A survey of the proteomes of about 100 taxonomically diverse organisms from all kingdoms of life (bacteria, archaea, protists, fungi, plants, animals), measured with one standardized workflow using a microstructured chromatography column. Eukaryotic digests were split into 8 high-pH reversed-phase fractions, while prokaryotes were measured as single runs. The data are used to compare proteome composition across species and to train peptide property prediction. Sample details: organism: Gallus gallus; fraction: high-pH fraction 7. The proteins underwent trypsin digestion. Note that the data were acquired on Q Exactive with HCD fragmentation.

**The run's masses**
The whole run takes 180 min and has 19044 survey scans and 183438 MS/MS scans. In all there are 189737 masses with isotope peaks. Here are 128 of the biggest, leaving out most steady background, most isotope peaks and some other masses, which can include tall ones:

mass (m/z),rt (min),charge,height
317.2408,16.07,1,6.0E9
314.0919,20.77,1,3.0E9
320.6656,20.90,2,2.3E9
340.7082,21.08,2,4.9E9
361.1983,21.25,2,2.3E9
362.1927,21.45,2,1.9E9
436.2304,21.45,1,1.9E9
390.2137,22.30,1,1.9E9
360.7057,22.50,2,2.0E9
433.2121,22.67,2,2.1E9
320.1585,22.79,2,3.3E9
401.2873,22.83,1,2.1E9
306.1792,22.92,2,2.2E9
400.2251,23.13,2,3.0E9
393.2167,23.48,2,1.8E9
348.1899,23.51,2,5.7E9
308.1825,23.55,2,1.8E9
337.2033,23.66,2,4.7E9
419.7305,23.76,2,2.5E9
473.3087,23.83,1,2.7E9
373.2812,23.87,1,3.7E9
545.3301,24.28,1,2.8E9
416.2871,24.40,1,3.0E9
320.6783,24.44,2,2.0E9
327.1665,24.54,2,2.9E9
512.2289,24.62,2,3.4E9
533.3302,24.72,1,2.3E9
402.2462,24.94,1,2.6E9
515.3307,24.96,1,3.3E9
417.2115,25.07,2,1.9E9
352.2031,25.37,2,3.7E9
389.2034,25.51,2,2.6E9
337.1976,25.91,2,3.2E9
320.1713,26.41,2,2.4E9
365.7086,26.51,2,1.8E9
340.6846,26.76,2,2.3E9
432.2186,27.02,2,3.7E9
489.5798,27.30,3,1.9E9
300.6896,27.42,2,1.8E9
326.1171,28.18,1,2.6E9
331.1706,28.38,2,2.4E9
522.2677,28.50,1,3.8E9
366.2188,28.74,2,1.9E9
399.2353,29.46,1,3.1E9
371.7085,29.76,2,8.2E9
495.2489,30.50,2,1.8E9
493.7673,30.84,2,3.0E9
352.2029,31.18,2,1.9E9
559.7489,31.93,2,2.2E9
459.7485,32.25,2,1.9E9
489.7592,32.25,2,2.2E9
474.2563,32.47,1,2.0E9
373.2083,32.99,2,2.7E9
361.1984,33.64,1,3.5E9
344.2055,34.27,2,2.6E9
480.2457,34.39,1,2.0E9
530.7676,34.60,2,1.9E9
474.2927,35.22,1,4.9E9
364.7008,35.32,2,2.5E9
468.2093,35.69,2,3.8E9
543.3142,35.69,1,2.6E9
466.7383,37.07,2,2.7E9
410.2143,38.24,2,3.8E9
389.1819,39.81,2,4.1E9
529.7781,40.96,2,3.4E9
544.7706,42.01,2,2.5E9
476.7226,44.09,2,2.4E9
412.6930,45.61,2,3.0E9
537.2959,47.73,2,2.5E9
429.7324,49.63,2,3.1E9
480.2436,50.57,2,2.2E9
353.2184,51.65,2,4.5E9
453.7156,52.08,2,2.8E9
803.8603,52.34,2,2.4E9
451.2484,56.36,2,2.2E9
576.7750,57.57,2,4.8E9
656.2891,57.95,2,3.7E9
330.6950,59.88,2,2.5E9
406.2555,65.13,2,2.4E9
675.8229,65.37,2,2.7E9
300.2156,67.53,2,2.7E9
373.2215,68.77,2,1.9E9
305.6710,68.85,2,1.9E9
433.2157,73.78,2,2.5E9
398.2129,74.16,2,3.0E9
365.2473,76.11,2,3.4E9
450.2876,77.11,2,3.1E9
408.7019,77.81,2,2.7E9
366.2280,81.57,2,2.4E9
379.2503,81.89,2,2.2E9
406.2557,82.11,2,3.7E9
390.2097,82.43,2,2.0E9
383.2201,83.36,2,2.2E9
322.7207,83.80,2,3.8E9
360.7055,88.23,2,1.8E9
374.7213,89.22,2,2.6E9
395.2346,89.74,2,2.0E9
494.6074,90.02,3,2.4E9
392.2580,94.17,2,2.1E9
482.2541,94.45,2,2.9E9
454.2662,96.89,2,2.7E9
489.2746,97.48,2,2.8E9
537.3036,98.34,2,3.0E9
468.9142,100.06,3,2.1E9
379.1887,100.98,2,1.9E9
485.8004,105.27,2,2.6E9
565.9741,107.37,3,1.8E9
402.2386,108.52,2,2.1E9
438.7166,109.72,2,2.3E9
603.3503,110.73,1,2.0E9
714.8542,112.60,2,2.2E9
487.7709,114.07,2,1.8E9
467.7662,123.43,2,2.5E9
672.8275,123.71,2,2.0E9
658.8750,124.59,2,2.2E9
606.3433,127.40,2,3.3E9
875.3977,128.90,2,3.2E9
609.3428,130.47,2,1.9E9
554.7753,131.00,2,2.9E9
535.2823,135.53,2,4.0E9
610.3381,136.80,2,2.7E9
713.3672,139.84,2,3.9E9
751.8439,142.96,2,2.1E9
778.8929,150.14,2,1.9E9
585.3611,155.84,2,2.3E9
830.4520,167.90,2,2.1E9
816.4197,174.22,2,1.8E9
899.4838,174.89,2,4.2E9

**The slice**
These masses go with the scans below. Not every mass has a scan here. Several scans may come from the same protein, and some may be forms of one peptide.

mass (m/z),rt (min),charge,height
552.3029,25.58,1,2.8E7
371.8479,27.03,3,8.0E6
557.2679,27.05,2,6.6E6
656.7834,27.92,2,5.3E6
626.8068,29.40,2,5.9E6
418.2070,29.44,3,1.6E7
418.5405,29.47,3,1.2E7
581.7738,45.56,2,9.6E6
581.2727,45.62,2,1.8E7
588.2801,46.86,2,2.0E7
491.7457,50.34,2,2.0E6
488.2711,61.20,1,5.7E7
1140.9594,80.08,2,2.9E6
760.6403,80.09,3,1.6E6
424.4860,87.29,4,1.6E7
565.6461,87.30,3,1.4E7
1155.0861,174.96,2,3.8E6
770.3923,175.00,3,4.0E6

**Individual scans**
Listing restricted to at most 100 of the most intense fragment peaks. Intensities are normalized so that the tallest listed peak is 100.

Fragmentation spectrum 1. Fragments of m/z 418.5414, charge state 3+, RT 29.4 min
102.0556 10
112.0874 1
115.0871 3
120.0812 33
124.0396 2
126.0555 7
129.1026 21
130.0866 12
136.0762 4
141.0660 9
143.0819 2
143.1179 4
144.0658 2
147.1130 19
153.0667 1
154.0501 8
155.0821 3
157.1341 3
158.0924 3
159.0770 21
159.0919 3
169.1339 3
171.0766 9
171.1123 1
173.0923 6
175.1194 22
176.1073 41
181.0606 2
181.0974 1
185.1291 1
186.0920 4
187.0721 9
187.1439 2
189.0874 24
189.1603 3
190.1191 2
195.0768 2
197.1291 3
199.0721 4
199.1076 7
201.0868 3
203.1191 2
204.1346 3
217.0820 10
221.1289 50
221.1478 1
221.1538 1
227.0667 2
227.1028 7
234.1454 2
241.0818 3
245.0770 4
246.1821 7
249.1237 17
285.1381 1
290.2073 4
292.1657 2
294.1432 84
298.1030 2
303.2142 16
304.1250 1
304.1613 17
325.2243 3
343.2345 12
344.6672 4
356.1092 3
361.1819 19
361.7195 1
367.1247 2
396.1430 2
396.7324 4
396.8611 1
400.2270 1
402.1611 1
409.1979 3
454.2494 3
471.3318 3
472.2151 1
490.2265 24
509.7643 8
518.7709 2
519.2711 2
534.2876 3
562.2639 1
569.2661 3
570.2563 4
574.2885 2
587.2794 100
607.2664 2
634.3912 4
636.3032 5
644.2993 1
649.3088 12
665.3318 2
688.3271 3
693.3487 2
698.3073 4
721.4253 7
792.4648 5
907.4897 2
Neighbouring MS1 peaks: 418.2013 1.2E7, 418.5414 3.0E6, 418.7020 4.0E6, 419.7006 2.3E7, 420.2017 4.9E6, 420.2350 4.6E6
ID: SEEDASYKPVK picked at isotope +1, 0.99
From: Nipped-B protein (NIPBL, F1NJ66)
Assignments:
mz,ion
102.0556,immonium E
129.1026,y1-H2O
130.0866,y1-NH3
136.0762,immonium Y
147.1130,y1
189.0874,a2
199.0721,b2-H2O
217.0820,b2
246.1821,y2
325.2243,y3-H2O
343.2345,y3
396.7324,y7++
454.2494,y8++
471.3318,y4
509.7643,y9-H2O++
518.7709,y9++
519.2711,y9++ isotope
574.2885,y10-H2O++
634.3912,y5
721.4253,y6
792.4648,y7
907.4897,y8

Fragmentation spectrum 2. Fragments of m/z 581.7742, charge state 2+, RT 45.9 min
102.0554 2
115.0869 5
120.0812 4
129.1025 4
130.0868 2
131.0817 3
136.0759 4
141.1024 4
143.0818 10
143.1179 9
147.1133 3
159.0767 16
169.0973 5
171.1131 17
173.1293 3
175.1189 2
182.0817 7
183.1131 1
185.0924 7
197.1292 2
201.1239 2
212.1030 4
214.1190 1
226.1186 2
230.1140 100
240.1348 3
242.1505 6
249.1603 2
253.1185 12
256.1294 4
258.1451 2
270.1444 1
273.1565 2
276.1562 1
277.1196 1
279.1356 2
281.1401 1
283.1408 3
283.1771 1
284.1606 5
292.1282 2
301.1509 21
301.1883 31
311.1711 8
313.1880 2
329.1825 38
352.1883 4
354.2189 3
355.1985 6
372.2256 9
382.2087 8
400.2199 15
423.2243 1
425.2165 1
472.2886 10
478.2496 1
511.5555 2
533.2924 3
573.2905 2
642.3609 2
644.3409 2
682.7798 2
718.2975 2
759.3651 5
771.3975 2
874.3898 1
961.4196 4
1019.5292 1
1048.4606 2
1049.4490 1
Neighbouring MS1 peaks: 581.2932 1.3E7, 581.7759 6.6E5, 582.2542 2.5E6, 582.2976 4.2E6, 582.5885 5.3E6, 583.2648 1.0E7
ID: LSSDDGDPSIR picked at isotope +1, 0.90
From: Nipped-B protein (NIPBL, F1NJ66)
Assignments:
mz,ion
173.1293,a2
175.1189,y1
183.1131,b2-H2O
201.1239,b2
270.1444,b3-H2O
472.2886,y4
644.3409,y6
759.3651,y7
874.3898,y8
961.4196,y9
1048.4606,y10

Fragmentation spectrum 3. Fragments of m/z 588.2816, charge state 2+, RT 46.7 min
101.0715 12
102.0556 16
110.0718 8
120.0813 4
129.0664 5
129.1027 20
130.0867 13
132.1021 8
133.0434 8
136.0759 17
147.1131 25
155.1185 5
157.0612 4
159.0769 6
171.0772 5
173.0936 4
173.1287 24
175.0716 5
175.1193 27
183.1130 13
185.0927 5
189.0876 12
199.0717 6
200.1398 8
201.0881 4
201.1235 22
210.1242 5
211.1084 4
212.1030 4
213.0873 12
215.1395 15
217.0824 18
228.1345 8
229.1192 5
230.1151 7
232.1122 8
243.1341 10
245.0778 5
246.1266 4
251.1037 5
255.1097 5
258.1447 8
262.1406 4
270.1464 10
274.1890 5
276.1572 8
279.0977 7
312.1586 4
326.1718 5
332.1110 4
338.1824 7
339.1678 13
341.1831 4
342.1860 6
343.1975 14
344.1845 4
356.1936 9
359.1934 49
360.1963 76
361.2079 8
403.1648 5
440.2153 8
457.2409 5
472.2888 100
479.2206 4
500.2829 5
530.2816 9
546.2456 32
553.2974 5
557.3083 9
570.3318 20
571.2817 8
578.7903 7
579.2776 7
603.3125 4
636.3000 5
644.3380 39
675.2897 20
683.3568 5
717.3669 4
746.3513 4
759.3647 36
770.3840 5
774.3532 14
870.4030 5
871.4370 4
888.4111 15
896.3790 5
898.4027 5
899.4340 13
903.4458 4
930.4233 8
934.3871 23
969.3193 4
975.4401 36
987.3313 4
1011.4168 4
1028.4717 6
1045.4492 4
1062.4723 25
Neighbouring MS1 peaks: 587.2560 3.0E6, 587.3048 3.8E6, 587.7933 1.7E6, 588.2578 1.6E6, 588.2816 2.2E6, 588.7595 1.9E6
ID: LSSEDGDPSIR, 0.99
From: a variant or close relative of Nipped-B protein (NIPBL, F1NJ66)
Assignments:
mz,ion
102.0556,immonium E
173.1287,a2
175.1193,y1
183.1130,b2-H2O
201.1235,b2
270.1464,b3-H2O
332.1110,SED internal
472.2888,y4
479.2206,y9-H2O++
579.2776,precursor-H2O++
644.3380,y6
759.3647,y7
870.4030,y8-H2O
888.4111,y8
975.4401,y9
1045.4492,y10-NH3
1062.4723,y10

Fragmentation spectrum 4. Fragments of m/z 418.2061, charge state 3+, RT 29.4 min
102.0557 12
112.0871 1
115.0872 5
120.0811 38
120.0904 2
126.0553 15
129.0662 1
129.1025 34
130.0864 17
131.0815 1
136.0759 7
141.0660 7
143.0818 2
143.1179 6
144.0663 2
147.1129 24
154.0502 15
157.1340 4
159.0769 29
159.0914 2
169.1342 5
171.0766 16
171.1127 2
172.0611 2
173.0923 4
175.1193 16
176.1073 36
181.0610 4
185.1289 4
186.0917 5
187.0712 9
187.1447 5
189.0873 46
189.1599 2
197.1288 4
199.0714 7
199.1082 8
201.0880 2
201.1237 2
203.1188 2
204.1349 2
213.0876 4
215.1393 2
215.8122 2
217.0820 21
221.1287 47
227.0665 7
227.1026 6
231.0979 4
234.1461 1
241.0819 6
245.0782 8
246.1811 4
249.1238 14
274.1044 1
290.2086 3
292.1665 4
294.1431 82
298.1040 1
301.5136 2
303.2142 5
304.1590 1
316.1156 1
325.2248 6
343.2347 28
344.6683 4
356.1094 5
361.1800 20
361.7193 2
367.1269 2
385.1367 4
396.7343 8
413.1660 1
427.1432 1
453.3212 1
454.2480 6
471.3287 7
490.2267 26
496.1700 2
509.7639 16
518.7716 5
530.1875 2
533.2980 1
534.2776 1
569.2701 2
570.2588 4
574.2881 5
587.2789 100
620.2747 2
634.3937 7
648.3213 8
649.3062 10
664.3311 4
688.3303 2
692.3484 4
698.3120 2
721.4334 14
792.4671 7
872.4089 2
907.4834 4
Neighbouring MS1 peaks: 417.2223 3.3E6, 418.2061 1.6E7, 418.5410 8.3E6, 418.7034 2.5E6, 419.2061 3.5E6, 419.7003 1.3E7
ID: SEEDASYKPVK, 0.99
From: Nipped-B protein (NIPBL, F1NJ66)
Assignments:
mz,ion
102.0557,immonium E
129.1025,y1-H2O
130.0864,y1-NH3
136.0759,immonium Y
147.1129,y1
189.0873,a2
199.0714,b2-H2O
217.0820,b2
246.1811,y2
274.1044,DAS internal
298.1040,EDA-H2O internal
316.1156,EDA internal
325.2248,y3-H2O
343.2347,y3
396.7343,y7++
453.3212,y4-H2O
454.2480,y8++
471.3287,y4
509.7639,y9-H2O++
518.7716,y9++
574.2881,y10-H2O++
634.3937,y5
792.4671,y7
907.4834,y8

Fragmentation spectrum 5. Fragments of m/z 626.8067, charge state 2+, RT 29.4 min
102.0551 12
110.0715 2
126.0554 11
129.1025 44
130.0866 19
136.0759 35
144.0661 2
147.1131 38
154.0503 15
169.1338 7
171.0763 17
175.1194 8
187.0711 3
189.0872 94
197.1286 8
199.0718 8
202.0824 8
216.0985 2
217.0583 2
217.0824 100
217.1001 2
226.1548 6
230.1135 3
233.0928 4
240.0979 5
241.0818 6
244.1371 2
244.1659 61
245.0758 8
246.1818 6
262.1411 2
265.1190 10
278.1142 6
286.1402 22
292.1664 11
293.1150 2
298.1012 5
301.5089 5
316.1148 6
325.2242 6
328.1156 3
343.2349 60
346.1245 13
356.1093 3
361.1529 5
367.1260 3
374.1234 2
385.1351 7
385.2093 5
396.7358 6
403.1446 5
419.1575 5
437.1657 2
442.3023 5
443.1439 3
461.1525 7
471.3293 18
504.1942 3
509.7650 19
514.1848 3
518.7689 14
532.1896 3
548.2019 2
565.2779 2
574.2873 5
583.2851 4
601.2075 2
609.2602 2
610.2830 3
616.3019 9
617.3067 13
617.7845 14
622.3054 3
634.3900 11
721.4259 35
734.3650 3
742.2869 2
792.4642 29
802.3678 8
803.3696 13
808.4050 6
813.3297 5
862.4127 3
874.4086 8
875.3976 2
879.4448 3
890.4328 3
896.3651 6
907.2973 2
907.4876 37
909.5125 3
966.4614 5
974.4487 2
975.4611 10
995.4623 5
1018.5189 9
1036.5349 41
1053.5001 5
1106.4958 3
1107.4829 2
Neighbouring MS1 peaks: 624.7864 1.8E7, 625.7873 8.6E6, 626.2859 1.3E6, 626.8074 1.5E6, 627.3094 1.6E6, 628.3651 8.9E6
Same neutral mass as scan 4, at another charge and at about the same time. The peaks in common include that scan's y2, y3, y4, y5, y7, y7++, y8 and y9++.
ID: SEEDASYKPVK, 0.99
From: Nipped-B protein (NIPBL, F1NJ66)
Assignments:
mz,ion
102.0551,immonium E
129.1025,y1-H2O
130.0866,y1-NH3
136.0759,immonium Y
147.1131,y1
169.1338,PV-CO internal
187.0711,DA internal
189.0872,a2
197.1286,PV internal
199.0718,b2-H2O
217.0824,b2
226.1548,KP internal
245.0758,ED internal
246.1818,y2
292.1664,YK internal
298.1012,EDA-H2O internal
316.1148,EDA internal
325.2242,y3-H2O
328.1156,b3-H2O
343.2349,y3
346.1245,b3
356.1093,EED-H2O internal
374.1234,EED internal
396.7358,y7++
403.1446,EDAS internal
437.1657,DASY internal
443.1439,b4-H2O
461.1525,b4
471.3293,y4
504.1942,a5
509.7650,y9-H2O++
514.1848,b5-H2O
518.7689,y9++
532.1896,b5
574.2873,y10-H2O++
583.2851,y10++
601.2075,b6-H2O
634.3900,y5
721.4259,y6
792.4642,y7
907.4876,y8
1018.5189,y9-H2O
1036.5349,y9
1106.4958,b10

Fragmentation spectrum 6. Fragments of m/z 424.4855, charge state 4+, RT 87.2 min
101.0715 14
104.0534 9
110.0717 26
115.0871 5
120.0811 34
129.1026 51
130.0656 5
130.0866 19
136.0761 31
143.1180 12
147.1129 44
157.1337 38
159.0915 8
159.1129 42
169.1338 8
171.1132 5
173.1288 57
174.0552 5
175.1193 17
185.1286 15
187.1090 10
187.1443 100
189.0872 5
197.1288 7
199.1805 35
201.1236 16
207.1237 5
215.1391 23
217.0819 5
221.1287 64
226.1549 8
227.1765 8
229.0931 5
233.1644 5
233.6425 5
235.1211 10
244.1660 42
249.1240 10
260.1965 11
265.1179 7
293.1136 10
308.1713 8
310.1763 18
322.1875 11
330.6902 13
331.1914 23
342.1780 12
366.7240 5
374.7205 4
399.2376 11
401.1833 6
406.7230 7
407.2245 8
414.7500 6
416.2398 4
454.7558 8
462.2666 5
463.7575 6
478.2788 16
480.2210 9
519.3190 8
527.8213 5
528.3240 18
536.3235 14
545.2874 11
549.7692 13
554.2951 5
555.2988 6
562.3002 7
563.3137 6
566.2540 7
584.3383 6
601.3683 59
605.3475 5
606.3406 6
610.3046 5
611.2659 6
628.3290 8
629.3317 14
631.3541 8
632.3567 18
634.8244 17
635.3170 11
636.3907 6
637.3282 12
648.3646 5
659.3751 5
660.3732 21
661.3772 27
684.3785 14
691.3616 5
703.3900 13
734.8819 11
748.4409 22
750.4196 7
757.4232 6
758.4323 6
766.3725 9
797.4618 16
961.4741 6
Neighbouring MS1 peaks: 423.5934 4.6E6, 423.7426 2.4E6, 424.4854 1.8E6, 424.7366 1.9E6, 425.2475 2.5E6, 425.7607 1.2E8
ID: ILSLGLHEEPQPHPK, 0.99
From: Rabenosyn, RAB effector (RBSN, A0A8V0ZMQ4)
Assignments:
mz,ion
101.0715,immonium Q
110.0717,immonium H
129.1026,y1-H2O
130.0866,y1-NH3
147.1129,y1
199.1805,a2
226.1549,y2-H2O
227.1765,b2
244.1660,y2
478.2788,y4
549.7692,y9++
606.3406,y5
634.8244,y11++
691.3616,y12++
703.3900,y6
734.8819,y13++
961.4741,y8

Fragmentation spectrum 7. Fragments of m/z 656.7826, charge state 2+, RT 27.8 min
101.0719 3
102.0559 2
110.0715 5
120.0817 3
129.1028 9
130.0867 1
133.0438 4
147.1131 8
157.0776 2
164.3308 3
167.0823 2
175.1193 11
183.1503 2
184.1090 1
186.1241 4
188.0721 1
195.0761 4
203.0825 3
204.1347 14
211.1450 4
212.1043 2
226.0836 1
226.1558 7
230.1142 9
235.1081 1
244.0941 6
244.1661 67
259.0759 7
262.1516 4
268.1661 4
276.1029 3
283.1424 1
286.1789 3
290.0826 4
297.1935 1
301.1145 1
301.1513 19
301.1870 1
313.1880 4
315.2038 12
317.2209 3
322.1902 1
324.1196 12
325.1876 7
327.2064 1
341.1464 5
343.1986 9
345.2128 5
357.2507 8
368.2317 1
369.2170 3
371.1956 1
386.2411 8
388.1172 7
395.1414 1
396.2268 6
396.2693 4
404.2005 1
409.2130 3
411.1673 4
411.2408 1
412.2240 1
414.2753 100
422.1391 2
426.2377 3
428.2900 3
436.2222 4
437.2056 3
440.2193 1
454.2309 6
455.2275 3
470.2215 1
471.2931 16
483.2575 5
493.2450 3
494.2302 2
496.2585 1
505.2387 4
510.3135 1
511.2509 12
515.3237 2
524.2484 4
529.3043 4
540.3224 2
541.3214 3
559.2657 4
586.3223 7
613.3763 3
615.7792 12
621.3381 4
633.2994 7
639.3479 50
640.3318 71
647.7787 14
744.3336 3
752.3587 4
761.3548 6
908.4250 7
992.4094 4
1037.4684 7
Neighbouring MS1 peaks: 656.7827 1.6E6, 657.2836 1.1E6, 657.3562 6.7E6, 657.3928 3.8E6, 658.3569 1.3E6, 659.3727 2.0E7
ID: QM[+15.9949]EFQQNESR, 0.90
From: Nipped-B protein (NIPBL, F1NJ66)
Assignments:
mz,ion
101.0719,a1
102.0559,immonium E
120.0817,immonium F
175.1193,y1
212.1043,b2-CH4SO
259.0759,b2-NH3
262.1516,y2
276.1029,b2
341.1464,b3-CH4SO
388.1172,b3-NH3
505.2387,y4
633.2994,y5
647.7787,precursor-H2O++
744.3336,y6-NH3
761.3548,y6
908.4250,y7
1037.4684,y8

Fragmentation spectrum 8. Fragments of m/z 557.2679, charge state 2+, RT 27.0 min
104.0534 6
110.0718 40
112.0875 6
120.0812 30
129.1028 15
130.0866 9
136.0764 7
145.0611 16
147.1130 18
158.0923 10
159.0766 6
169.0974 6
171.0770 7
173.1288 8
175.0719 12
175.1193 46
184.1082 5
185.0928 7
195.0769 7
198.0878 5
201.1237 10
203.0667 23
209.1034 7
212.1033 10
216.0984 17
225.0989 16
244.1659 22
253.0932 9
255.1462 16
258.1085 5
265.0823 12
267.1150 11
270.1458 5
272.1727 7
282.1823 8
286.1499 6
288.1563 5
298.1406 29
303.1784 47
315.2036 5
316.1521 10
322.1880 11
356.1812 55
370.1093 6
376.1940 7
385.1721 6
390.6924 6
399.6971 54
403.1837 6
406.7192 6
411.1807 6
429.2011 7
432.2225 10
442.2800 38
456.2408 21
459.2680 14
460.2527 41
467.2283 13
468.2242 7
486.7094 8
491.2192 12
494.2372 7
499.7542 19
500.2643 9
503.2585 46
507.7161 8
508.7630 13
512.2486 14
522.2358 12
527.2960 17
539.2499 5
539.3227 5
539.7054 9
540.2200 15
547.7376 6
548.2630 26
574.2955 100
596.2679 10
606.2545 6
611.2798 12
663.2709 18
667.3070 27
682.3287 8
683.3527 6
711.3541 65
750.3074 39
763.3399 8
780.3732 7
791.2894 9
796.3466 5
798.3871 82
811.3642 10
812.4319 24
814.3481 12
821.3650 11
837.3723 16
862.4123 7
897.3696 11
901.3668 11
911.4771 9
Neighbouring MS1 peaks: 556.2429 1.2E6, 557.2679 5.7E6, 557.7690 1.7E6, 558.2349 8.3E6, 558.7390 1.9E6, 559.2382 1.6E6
ID: DSLSHAAEQR, 0.99
From: Huntingtin-interacting protein 1 (HIP1, A0A8V1AKR3)
Assignments:
mz,ion
110.0718,immonium H
112.0875,immonium R-NH3
158.0923,y1-NH3
173.1288,SL-CO internal
175.0719,a2
175.1193,y1
201.1237,SL internal
203.0667,b2
209.1034,HA internal
225.0989,SH internal
258.1085,EQ internal
286.1499,y2-NH3
288.1563,a3
298.1406,b3-H2O
303.1784,y2
316.1521,b3
356.1812,y6++
385.1721,b4-H2O
390.6924,y7-H2O++
399.6971,y7++
403.1837,b4
432.2225,y3
456.2408,y8++
499.7542,y9++
503.2585,y4
522.2358,b5-H2O
548.2630,precursor-H2O++
574.2955,y5
611.2798,b6
711.3541,y6
780.3732,y7-H2O
798.3871,y7
811.3642,b8
911.4771,y8

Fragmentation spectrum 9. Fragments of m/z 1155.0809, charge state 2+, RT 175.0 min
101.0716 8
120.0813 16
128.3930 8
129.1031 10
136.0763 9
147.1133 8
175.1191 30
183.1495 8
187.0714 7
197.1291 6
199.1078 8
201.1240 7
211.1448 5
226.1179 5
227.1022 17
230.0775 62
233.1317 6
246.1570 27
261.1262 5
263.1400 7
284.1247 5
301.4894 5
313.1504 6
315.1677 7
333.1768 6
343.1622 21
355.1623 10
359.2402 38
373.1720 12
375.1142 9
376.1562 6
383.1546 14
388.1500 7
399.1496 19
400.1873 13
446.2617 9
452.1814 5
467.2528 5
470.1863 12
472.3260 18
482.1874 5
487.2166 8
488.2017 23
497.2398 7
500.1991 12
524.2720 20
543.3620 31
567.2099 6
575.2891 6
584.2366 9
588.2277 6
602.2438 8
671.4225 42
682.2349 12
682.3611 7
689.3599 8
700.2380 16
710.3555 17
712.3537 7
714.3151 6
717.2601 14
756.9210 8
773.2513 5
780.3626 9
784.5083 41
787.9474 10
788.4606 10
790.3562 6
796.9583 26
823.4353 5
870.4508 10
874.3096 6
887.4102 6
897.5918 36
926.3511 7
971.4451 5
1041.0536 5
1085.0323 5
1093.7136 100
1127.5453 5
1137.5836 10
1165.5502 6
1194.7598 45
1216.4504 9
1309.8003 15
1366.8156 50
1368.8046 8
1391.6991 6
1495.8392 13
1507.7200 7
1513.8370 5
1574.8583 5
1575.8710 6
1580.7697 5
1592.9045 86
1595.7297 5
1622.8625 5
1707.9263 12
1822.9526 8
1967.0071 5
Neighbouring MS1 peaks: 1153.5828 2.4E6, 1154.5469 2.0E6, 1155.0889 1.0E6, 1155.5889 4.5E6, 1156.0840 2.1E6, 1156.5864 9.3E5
ID: DNLGSDDPEGDTPVLLQAILAR, 0.99
From: Nipped-B protein (NIPBL, F1NJ66)
Assignments:
mz,ion
101.0716,immonium Q
175.1191,y1
187.0714,EG internal
197.1291,PV internal
199.1078,TP internal
227.1022,PE internal
230.0775,b2
246.1570,y2
284.1247,PEG internal
315.1677,a3
343.1622,b3
359.2402,y3
373.1720,LGSD internal
375.1142,GSDD internal
383.1546,b4-NH3
399.1496,DPEG internal
400.1873,b4
470.1863,b5-NH3
472.3260,y4
487.2166,b5
500.1991,PEGDT internal
543.3620,y5
584.2366,b6-H2O
602.2438,b6
671.4225,y6
700.2380,b7-NH3
717.2601,b7
784.5083,y7
787.9474,y15-H2O++
796.9583,y15++
897.5918,y8
926.3511,b9-NH3
1093.7136,y10
1194.7598,y11
1216.4504,b12
1309.8003,y12
1366.8156,y13
1495.8392,y14
1575.8710,y15-NH3
1592.9045,y15
1707.9263,y16
1822.9526,y17
1967.0071,y19

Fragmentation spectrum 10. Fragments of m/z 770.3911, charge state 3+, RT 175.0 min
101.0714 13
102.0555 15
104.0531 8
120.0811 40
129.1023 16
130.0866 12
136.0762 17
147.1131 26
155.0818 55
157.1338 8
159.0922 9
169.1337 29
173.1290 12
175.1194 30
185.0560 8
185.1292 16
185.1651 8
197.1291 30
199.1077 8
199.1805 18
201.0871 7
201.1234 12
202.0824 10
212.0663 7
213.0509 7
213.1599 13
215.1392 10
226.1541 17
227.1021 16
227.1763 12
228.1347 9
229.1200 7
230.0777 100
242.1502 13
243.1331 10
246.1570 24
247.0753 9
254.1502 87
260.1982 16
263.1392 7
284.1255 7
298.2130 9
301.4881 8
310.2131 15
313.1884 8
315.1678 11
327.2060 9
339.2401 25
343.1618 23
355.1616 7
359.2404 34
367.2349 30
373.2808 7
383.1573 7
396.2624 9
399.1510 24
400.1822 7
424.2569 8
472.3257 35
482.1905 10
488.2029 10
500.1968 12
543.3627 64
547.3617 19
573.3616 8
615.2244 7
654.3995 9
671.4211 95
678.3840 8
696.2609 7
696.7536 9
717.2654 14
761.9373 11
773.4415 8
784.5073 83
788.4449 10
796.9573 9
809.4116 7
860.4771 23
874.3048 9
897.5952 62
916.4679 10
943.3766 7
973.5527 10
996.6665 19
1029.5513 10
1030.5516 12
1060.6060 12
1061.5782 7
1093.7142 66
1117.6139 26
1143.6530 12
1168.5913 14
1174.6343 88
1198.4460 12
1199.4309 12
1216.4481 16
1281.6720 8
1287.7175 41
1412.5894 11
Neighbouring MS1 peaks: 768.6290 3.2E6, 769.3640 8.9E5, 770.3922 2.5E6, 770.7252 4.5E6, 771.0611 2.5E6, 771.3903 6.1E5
Same neutral mass as scan 9, at another charge and at about the same time. Shared peaks include that scan's y3, y4, y5, y6, y7, y8, y10 and y15++.
ID: DNLGSDDPEGDTPVLLQAILAR, 0.99
From: Nipped-B protein (NIPBL, F1NJ66)
Assignments:
mz,ion
101.0714,immonium Q
102.0555,immonium E
157.1338,AI-CO internal
169.1337,PV-CO internal
175.1194,y1
185.1292,AI internal
185.1651,VL-CO internal
197.1291,PV internal
199.1077,TP internal
199.1805,LL-CO internal
202.0824,a2
212.0663,b2-H2O
213.0509,b2-NH3
213.1599,VL internal
227.1021,PE internal
227.1763,LL internal
228.1347,NL internal
230.0777,b2
242.1502,LQ internal
246.1570,y2
284.1255,PEG internal
298.2130,AIL internal
310.2131,PVL internal
313.1884,LQA internal
315.1678,a3
343.1618,b3
359.2404,y3
383.1573,b4-NH3
399.1510,DPEG internal
400.1822,b4
472.3257,y4
500.1968,PEGDT internal
543.3627,y5
547.3617,y10++
654.3995,y6-NH3
671.4211,y6
717.2654,b7
784.5073,y7
788.4449,y15-NH3++
796.9573,y15++
897.5952,y8
943.3766,b9
996.6665,y9
1093.7142,y10
1198.4460,b12-H2O
1199.4309,b12-NH3
1412.5894,b14

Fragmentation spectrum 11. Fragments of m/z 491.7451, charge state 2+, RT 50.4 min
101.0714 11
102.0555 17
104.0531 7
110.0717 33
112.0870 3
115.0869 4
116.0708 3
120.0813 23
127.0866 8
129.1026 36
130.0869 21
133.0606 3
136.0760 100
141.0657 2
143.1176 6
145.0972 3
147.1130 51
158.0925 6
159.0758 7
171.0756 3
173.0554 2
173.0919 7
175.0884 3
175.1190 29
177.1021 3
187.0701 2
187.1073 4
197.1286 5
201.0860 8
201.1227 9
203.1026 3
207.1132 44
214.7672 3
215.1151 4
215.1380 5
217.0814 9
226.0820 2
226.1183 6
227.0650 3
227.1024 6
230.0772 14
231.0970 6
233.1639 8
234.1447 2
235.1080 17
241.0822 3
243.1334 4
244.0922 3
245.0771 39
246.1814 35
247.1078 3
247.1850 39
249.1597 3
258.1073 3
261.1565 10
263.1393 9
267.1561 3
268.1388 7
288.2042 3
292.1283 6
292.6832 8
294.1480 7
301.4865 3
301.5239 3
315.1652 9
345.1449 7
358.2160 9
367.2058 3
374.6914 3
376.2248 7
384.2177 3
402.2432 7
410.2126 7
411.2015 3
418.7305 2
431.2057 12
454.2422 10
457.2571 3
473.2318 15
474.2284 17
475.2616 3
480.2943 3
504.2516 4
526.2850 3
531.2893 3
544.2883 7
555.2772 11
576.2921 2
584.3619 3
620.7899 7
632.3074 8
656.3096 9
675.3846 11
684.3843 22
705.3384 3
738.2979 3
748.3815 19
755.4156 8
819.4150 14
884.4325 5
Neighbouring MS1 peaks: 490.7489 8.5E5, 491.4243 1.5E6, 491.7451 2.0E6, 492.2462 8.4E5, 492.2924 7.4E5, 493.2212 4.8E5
ID: YAGFIHM[+15.9949]K, 0.99
From: Nipped-B protein (NIPBL, F1NJ66)
Assignments:
mz,ion
104.0531,immonium M
110.0717,immonium H
120.0813,immonium F
129.1026,y1-H2O
130.0869,y1-NH3
136.0760,immonium Y
147.1130,y1
207.1132,a2
235.1080,b2
292.1283,b3
294.1480,y2
367.2058,y3-CH4SO
374.6914,y6++
410.2126,y7++
431.2057,y3
480.2943,y4-CH4SO
544.2883,y4
684.3843,y6-CH4SO
748.3815,y6
755.4156,y7-CH4SO
819.4150,y7

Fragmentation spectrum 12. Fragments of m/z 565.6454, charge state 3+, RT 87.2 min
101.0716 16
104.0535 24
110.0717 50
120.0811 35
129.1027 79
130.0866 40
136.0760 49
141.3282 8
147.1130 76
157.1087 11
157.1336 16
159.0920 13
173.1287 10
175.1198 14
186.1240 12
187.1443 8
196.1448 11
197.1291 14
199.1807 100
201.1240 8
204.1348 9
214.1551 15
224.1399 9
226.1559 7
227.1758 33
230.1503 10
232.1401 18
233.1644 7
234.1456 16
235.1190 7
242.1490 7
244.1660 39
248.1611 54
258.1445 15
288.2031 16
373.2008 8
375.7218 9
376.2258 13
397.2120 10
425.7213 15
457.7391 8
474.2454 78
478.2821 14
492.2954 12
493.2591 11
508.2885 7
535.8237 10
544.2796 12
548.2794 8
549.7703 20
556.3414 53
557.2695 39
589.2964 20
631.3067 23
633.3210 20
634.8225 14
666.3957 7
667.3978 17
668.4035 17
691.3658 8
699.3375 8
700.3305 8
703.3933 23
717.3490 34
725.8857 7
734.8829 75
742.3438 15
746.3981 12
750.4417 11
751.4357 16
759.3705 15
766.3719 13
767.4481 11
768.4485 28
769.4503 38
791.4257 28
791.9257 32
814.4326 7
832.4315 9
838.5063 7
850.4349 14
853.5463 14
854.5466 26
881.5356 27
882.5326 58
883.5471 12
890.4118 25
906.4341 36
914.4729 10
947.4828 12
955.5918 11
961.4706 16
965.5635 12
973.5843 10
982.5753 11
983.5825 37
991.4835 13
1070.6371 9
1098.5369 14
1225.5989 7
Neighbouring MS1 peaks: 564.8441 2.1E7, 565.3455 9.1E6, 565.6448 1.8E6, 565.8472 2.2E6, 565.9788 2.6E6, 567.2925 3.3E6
The same neutral mass as scan 6, in a different charge state and at about the same time. The peaks in common include scan 6's y2, y4, y6, y8, y9++, y11++, y12++ and y13++.
ID: ILSLGLHEEPQPHPK, 0.99
From: Rabenosyn, RAB effector (RBSN, A0A8V0ZMQ4)
Assignments:
mz,ion
101.0716,immonium Q
110.0717,immonium H
129.1027,y1-H2O
130.0866,y1-NH3
147.1130,y1
199.1807,a2
226.1559,y2-H2O
227.1758,b2
244.1660,y2
258.1445,SLG internal
478.2821,y4
549.7703,y9++
634.8225,y11++
691.3658,y12++
703.3933,y6
734.8829,y13++
791.4257,y14++
791.9257,y14++ isotope
832.4315,y7
961.4706,y8
1098.5369,y9

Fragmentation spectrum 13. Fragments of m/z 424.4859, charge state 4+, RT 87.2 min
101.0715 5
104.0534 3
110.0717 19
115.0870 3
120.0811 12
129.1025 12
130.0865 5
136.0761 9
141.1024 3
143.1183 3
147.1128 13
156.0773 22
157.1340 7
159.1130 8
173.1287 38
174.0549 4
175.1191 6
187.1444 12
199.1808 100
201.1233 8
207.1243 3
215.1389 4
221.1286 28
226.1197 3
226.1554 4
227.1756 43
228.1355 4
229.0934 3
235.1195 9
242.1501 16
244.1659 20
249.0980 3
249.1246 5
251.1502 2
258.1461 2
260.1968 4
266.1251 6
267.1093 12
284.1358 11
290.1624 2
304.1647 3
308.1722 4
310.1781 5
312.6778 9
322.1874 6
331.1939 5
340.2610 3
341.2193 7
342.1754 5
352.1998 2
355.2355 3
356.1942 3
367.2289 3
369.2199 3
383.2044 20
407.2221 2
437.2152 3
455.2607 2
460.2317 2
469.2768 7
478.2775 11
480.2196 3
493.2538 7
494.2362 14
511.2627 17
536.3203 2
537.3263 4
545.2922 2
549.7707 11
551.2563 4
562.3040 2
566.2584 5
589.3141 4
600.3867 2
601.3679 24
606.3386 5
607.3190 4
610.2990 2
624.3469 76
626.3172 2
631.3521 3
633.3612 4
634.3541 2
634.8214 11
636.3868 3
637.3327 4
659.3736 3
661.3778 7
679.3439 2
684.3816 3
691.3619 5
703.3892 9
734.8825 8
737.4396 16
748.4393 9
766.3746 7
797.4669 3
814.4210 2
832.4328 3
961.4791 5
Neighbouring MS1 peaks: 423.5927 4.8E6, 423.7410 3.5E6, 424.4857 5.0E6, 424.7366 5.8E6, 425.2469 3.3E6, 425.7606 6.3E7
Same neutral mass as scan 12, in a different charge state and at about the same time. Recurring here: that scan's y4, y6, y7, y8, y9++, y11++, y12++ and y13++.
ID: ILSLGLHEEPQPHPK, 0.99
From: Rabenosyn, RAB effector (RBSN, A0A8V0ZMQ4)
Assignments:
mz,ion
101.0715,immonium Q
110.0717,immonium H
129.1025,y1-H2O
130.0865,y1-NH3
147.1128,y1
199.1808,a2
226.1554,y2-H2O
227.1756,b2
244.1659,y2
258.1461,SLG internal
308.1722,GLH internal
352.1998,y6++
437.2152,GLHE internal
460.2317,PQPH internal
478.2775,y4
549.7707,y9++
589.3141,y5-NH3
606.3386,y5
634.8214,y11++
691.3619,y12++
703.3892,y6
734.8825,y13++
814.4210,y7-H2O
832.4328,y7
961.4791,y8

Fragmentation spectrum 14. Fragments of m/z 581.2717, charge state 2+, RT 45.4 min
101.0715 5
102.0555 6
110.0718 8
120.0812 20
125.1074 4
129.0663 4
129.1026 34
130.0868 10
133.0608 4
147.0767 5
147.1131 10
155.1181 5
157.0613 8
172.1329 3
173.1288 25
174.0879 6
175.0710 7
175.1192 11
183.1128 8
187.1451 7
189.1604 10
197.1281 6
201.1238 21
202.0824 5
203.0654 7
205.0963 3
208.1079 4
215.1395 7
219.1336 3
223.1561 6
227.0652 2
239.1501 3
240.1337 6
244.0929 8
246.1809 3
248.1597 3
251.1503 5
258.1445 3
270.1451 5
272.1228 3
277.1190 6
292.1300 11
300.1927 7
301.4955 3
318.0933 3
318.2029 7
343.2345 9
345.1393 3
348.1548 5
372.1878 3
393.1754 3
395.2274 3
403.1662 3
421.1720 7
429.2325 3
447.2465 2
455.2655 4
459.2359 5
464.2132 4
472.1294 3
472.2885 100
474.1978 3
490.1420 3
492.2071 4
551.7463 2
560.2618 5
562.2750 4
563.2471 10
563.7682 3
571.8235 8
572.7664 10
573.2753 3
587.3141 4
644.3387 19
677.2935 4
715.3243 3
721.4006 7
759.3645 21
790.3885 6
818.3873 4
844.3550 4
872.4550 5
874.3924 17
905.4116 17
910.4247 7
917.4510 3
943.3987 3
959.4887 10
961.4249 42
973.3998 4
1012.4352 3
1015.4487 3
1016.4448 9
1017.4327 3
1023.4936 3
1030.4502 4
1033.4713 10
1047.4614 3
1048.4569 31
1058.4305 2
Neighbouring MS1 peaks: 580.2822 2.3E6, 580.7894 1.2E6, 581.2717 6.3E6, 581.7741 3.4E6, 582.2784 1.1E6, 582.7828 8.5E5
ID: LSSDDGDPSIR, 0.99
From: Nipped-B protein (NIPBL, F1NJ66)
Assignments:
mz,ion
147.0767,SS-CO internal
157.0613,SS-H2O internal
173.1288,a2
175.0710,SS internal
175.1192,y1
183.1128,b2-H2O
201.1238,b2
203.0654,SD internal
270.1451,b3-H2O
318.0933,SDD internal
455.2655,y4-NH3
472.2885,y4
572.7664,precursor-NH3++
587.3141,y5
644.3387,y6
759.3645,y7
874.3924,y8
961.4249,y9
1030.4502,y10-H2O
1048.4569,y10

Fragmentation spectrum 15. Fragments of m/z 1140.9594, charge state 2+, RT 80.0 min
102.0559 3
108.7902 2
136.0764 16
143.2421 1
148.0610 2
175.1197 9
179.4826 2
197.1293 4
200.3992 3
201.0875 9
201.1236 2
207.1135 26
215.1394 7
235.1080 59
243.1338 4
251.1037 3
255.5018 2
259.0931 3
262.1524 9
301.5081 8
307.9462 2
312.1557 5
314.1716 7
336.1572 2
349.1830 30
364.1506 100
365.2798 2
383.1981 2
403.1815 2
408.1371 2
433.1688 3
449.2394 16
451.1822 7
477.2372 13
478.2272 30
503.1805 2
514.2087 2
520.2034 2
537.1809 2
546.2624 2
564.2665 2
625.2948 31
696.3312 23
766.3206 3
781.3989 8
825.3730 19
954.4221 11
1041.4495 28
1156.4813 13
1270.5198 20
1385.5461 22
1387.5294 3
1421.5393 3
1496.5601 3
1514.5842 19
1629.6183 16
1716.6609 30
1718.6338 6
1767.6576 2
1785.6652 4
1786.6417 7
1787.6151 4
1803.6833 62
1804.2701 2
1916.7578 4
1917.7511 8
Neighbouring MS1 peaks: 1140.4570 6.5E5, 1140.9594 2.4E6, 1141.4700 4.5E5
ID: YAEISSDEDNDSEEAFESSR picked at isotope +1, 0.99
From: Nipped-B protein (NIPBL, F1NJ66)
Assignments:
mz,ion
102.0559,immonium E
136.0764,immonium Y
175.1197,y1
201.0875,AE internal
201.1236,IS internal
207.1135,a2
215.1394,EI-CO internal
235.1080,b2
243.1338,EI internal
259.0931,EE internal
262.1524,y2
314.1716,AEI internal
336.1572,a3
349.1830,y3
364.1506,b3
403.1815,ISSD internal
449.2394,a4
451.1822,FESS internal
477.2372,b4
478.2272,y4
546.2624,b5-H2O
564.2665,b5
625.2948,y5
696.3312,y6
766.3206,b7
825.3730,y7
954.4221,y8
1041.4495,y9
1156.4813,y10
1270.5198,y11
1385.5461,y12
1514.5842,y13
1629.6183,y14
1716.6609,y15
1785.6652,b16-NH3
1786.6417,y16-NH3
1803.6833,y16
1916.7578,y17
1917.7511,y17 isotope

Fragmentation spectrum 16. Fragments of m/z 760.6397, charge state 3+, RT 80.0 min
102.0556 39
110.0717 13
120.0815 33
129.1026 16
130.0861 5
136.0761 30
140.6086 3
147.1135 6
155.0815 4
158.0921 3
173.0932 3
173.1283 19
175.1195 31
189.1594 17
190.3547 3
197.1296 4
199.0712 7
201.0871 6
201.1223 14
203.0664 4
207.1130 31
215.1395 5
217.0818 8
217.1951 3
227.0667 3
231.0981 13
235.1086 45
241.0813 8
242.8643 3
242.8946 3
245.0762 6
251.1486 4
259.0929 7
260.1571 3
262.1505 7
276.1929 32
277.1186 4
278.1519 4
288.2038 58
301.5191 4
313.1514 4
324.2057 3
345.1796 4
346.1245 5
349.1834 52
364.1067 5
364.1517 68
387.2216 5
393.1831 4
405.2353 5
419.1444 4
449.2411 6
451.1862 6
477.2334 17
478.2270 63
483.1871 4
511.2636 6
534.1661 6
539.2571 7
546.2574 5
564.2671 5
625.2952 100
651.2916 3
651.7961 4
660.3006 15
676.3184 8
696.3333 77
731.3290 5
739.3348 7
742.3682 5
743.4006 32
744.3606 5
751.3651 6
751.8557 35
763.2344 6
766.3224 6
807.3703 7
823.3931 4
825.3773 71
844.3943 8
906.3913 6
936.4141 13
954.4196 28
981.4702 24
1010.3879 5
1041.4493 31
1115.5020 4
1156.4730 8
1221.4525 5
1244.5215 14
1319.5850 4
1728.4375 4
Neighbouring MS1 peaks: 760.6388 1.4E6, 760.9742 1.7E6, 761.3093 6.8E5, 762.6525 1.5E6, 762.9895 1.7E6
ID: YAEISSDEDNDSEEAFESSR, 0.99
From: Nipped-B protein (NIPBL, F1NJ66)
Assignments:
mz,ion
102.0556,immonium E
120.0815,immonium F
136.0761,immonium Y
158.0921,y1-NH3
173.0932,AE-CO internal
173.1283,IS-CO internal
175.1195,y1
199.0712,SE-H2O internal
201.0871,AE internal
201.1223,IS internal
203.0664,SD internal
207.1130,a2
217.0818,SE internal
227.0667,DE-H2O internal
231.0981,EE-CO internal
235.1086,b2
241.0813,EE-H2O internal
245.0762,DE internal
259.0929,EE internal
262.1505,y2
277.1186,FE internal
313.1514,y5++
346.1245,SEE internal
349.1834,y3
364.1517,b3
419.1444,SSDE internal
449.2411,a4
451.1862,FESS internal
477.2334,b4
478.2270,y4
546.2574,b5-H2O
564.2671,b5
625.2952,y5
651.2916,b6
696.3333,y6
766.3224,b7
807.3703,y7-H2O
825.3773,y7
936.4141,y8-H2O
954.4196,y8
1010.3879,b9
1041.4493,y9
1156.4730,y10
1221.4525,b11-H2O

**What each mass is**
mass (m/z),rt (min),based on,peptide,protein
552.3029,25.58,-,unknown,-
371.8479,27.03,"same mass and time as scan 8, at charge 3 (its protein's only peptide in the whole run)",DSLSHAAEQR,HIP1 (rests on one peptide)
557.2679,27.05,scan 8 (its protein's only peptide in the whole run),DSLSHAAEQR,HIP1 (rests on one peptide)
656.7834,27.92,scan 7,QM[+15.9949]EFQQNESR,NIPBL
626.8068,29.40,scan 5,SEEDASYKPVK,NIPBL
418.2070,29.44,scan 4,SEEDASYKPVK,NIPBL
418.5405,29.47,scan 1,SEEDASYKPVK picked at isotope +1,NIPBL
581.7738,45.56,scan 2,LSSDDGDPSIR picked at isotope +1,NIPBL
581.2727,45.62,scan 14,LSSDDGDPSIR,NIPBL
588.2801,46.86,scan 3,LSSEDGDPSIR,a variant or close relative of NIPBL
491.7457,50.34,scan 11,YAGFIHM[+15.9949]K,NIPBL
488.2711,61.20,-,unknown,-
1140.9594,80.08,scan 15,YAEISSDEDNDSEEAFESSR picked at isotope +1,NIPBL
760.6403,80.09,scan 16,YAEISSDEDNDSEEAFESSR,NIPBL
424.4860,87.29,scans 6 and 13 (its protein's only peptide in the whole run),ILSLGLHEEPQPHPK,RBSN (rests on one peptide)
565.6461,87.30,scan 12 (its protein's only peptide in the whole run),ILSLGLHEEPQPHPK,RBSN (rests on one peptide)
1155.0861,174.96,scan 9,DNLGSDDPEGDTPVLLQAILAR,NIPBL
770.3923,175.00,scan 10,DNLGSDDPEGDTPVLLQAILAR,NIPBL

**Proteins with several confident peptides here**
- Scans 1, 2, 3, 4, 5, 7, 9, 10, 11, 14, 15 and 16: 7 peptides of Nipped-B protein (NIPBL, F1NJ66) or of its close relatives.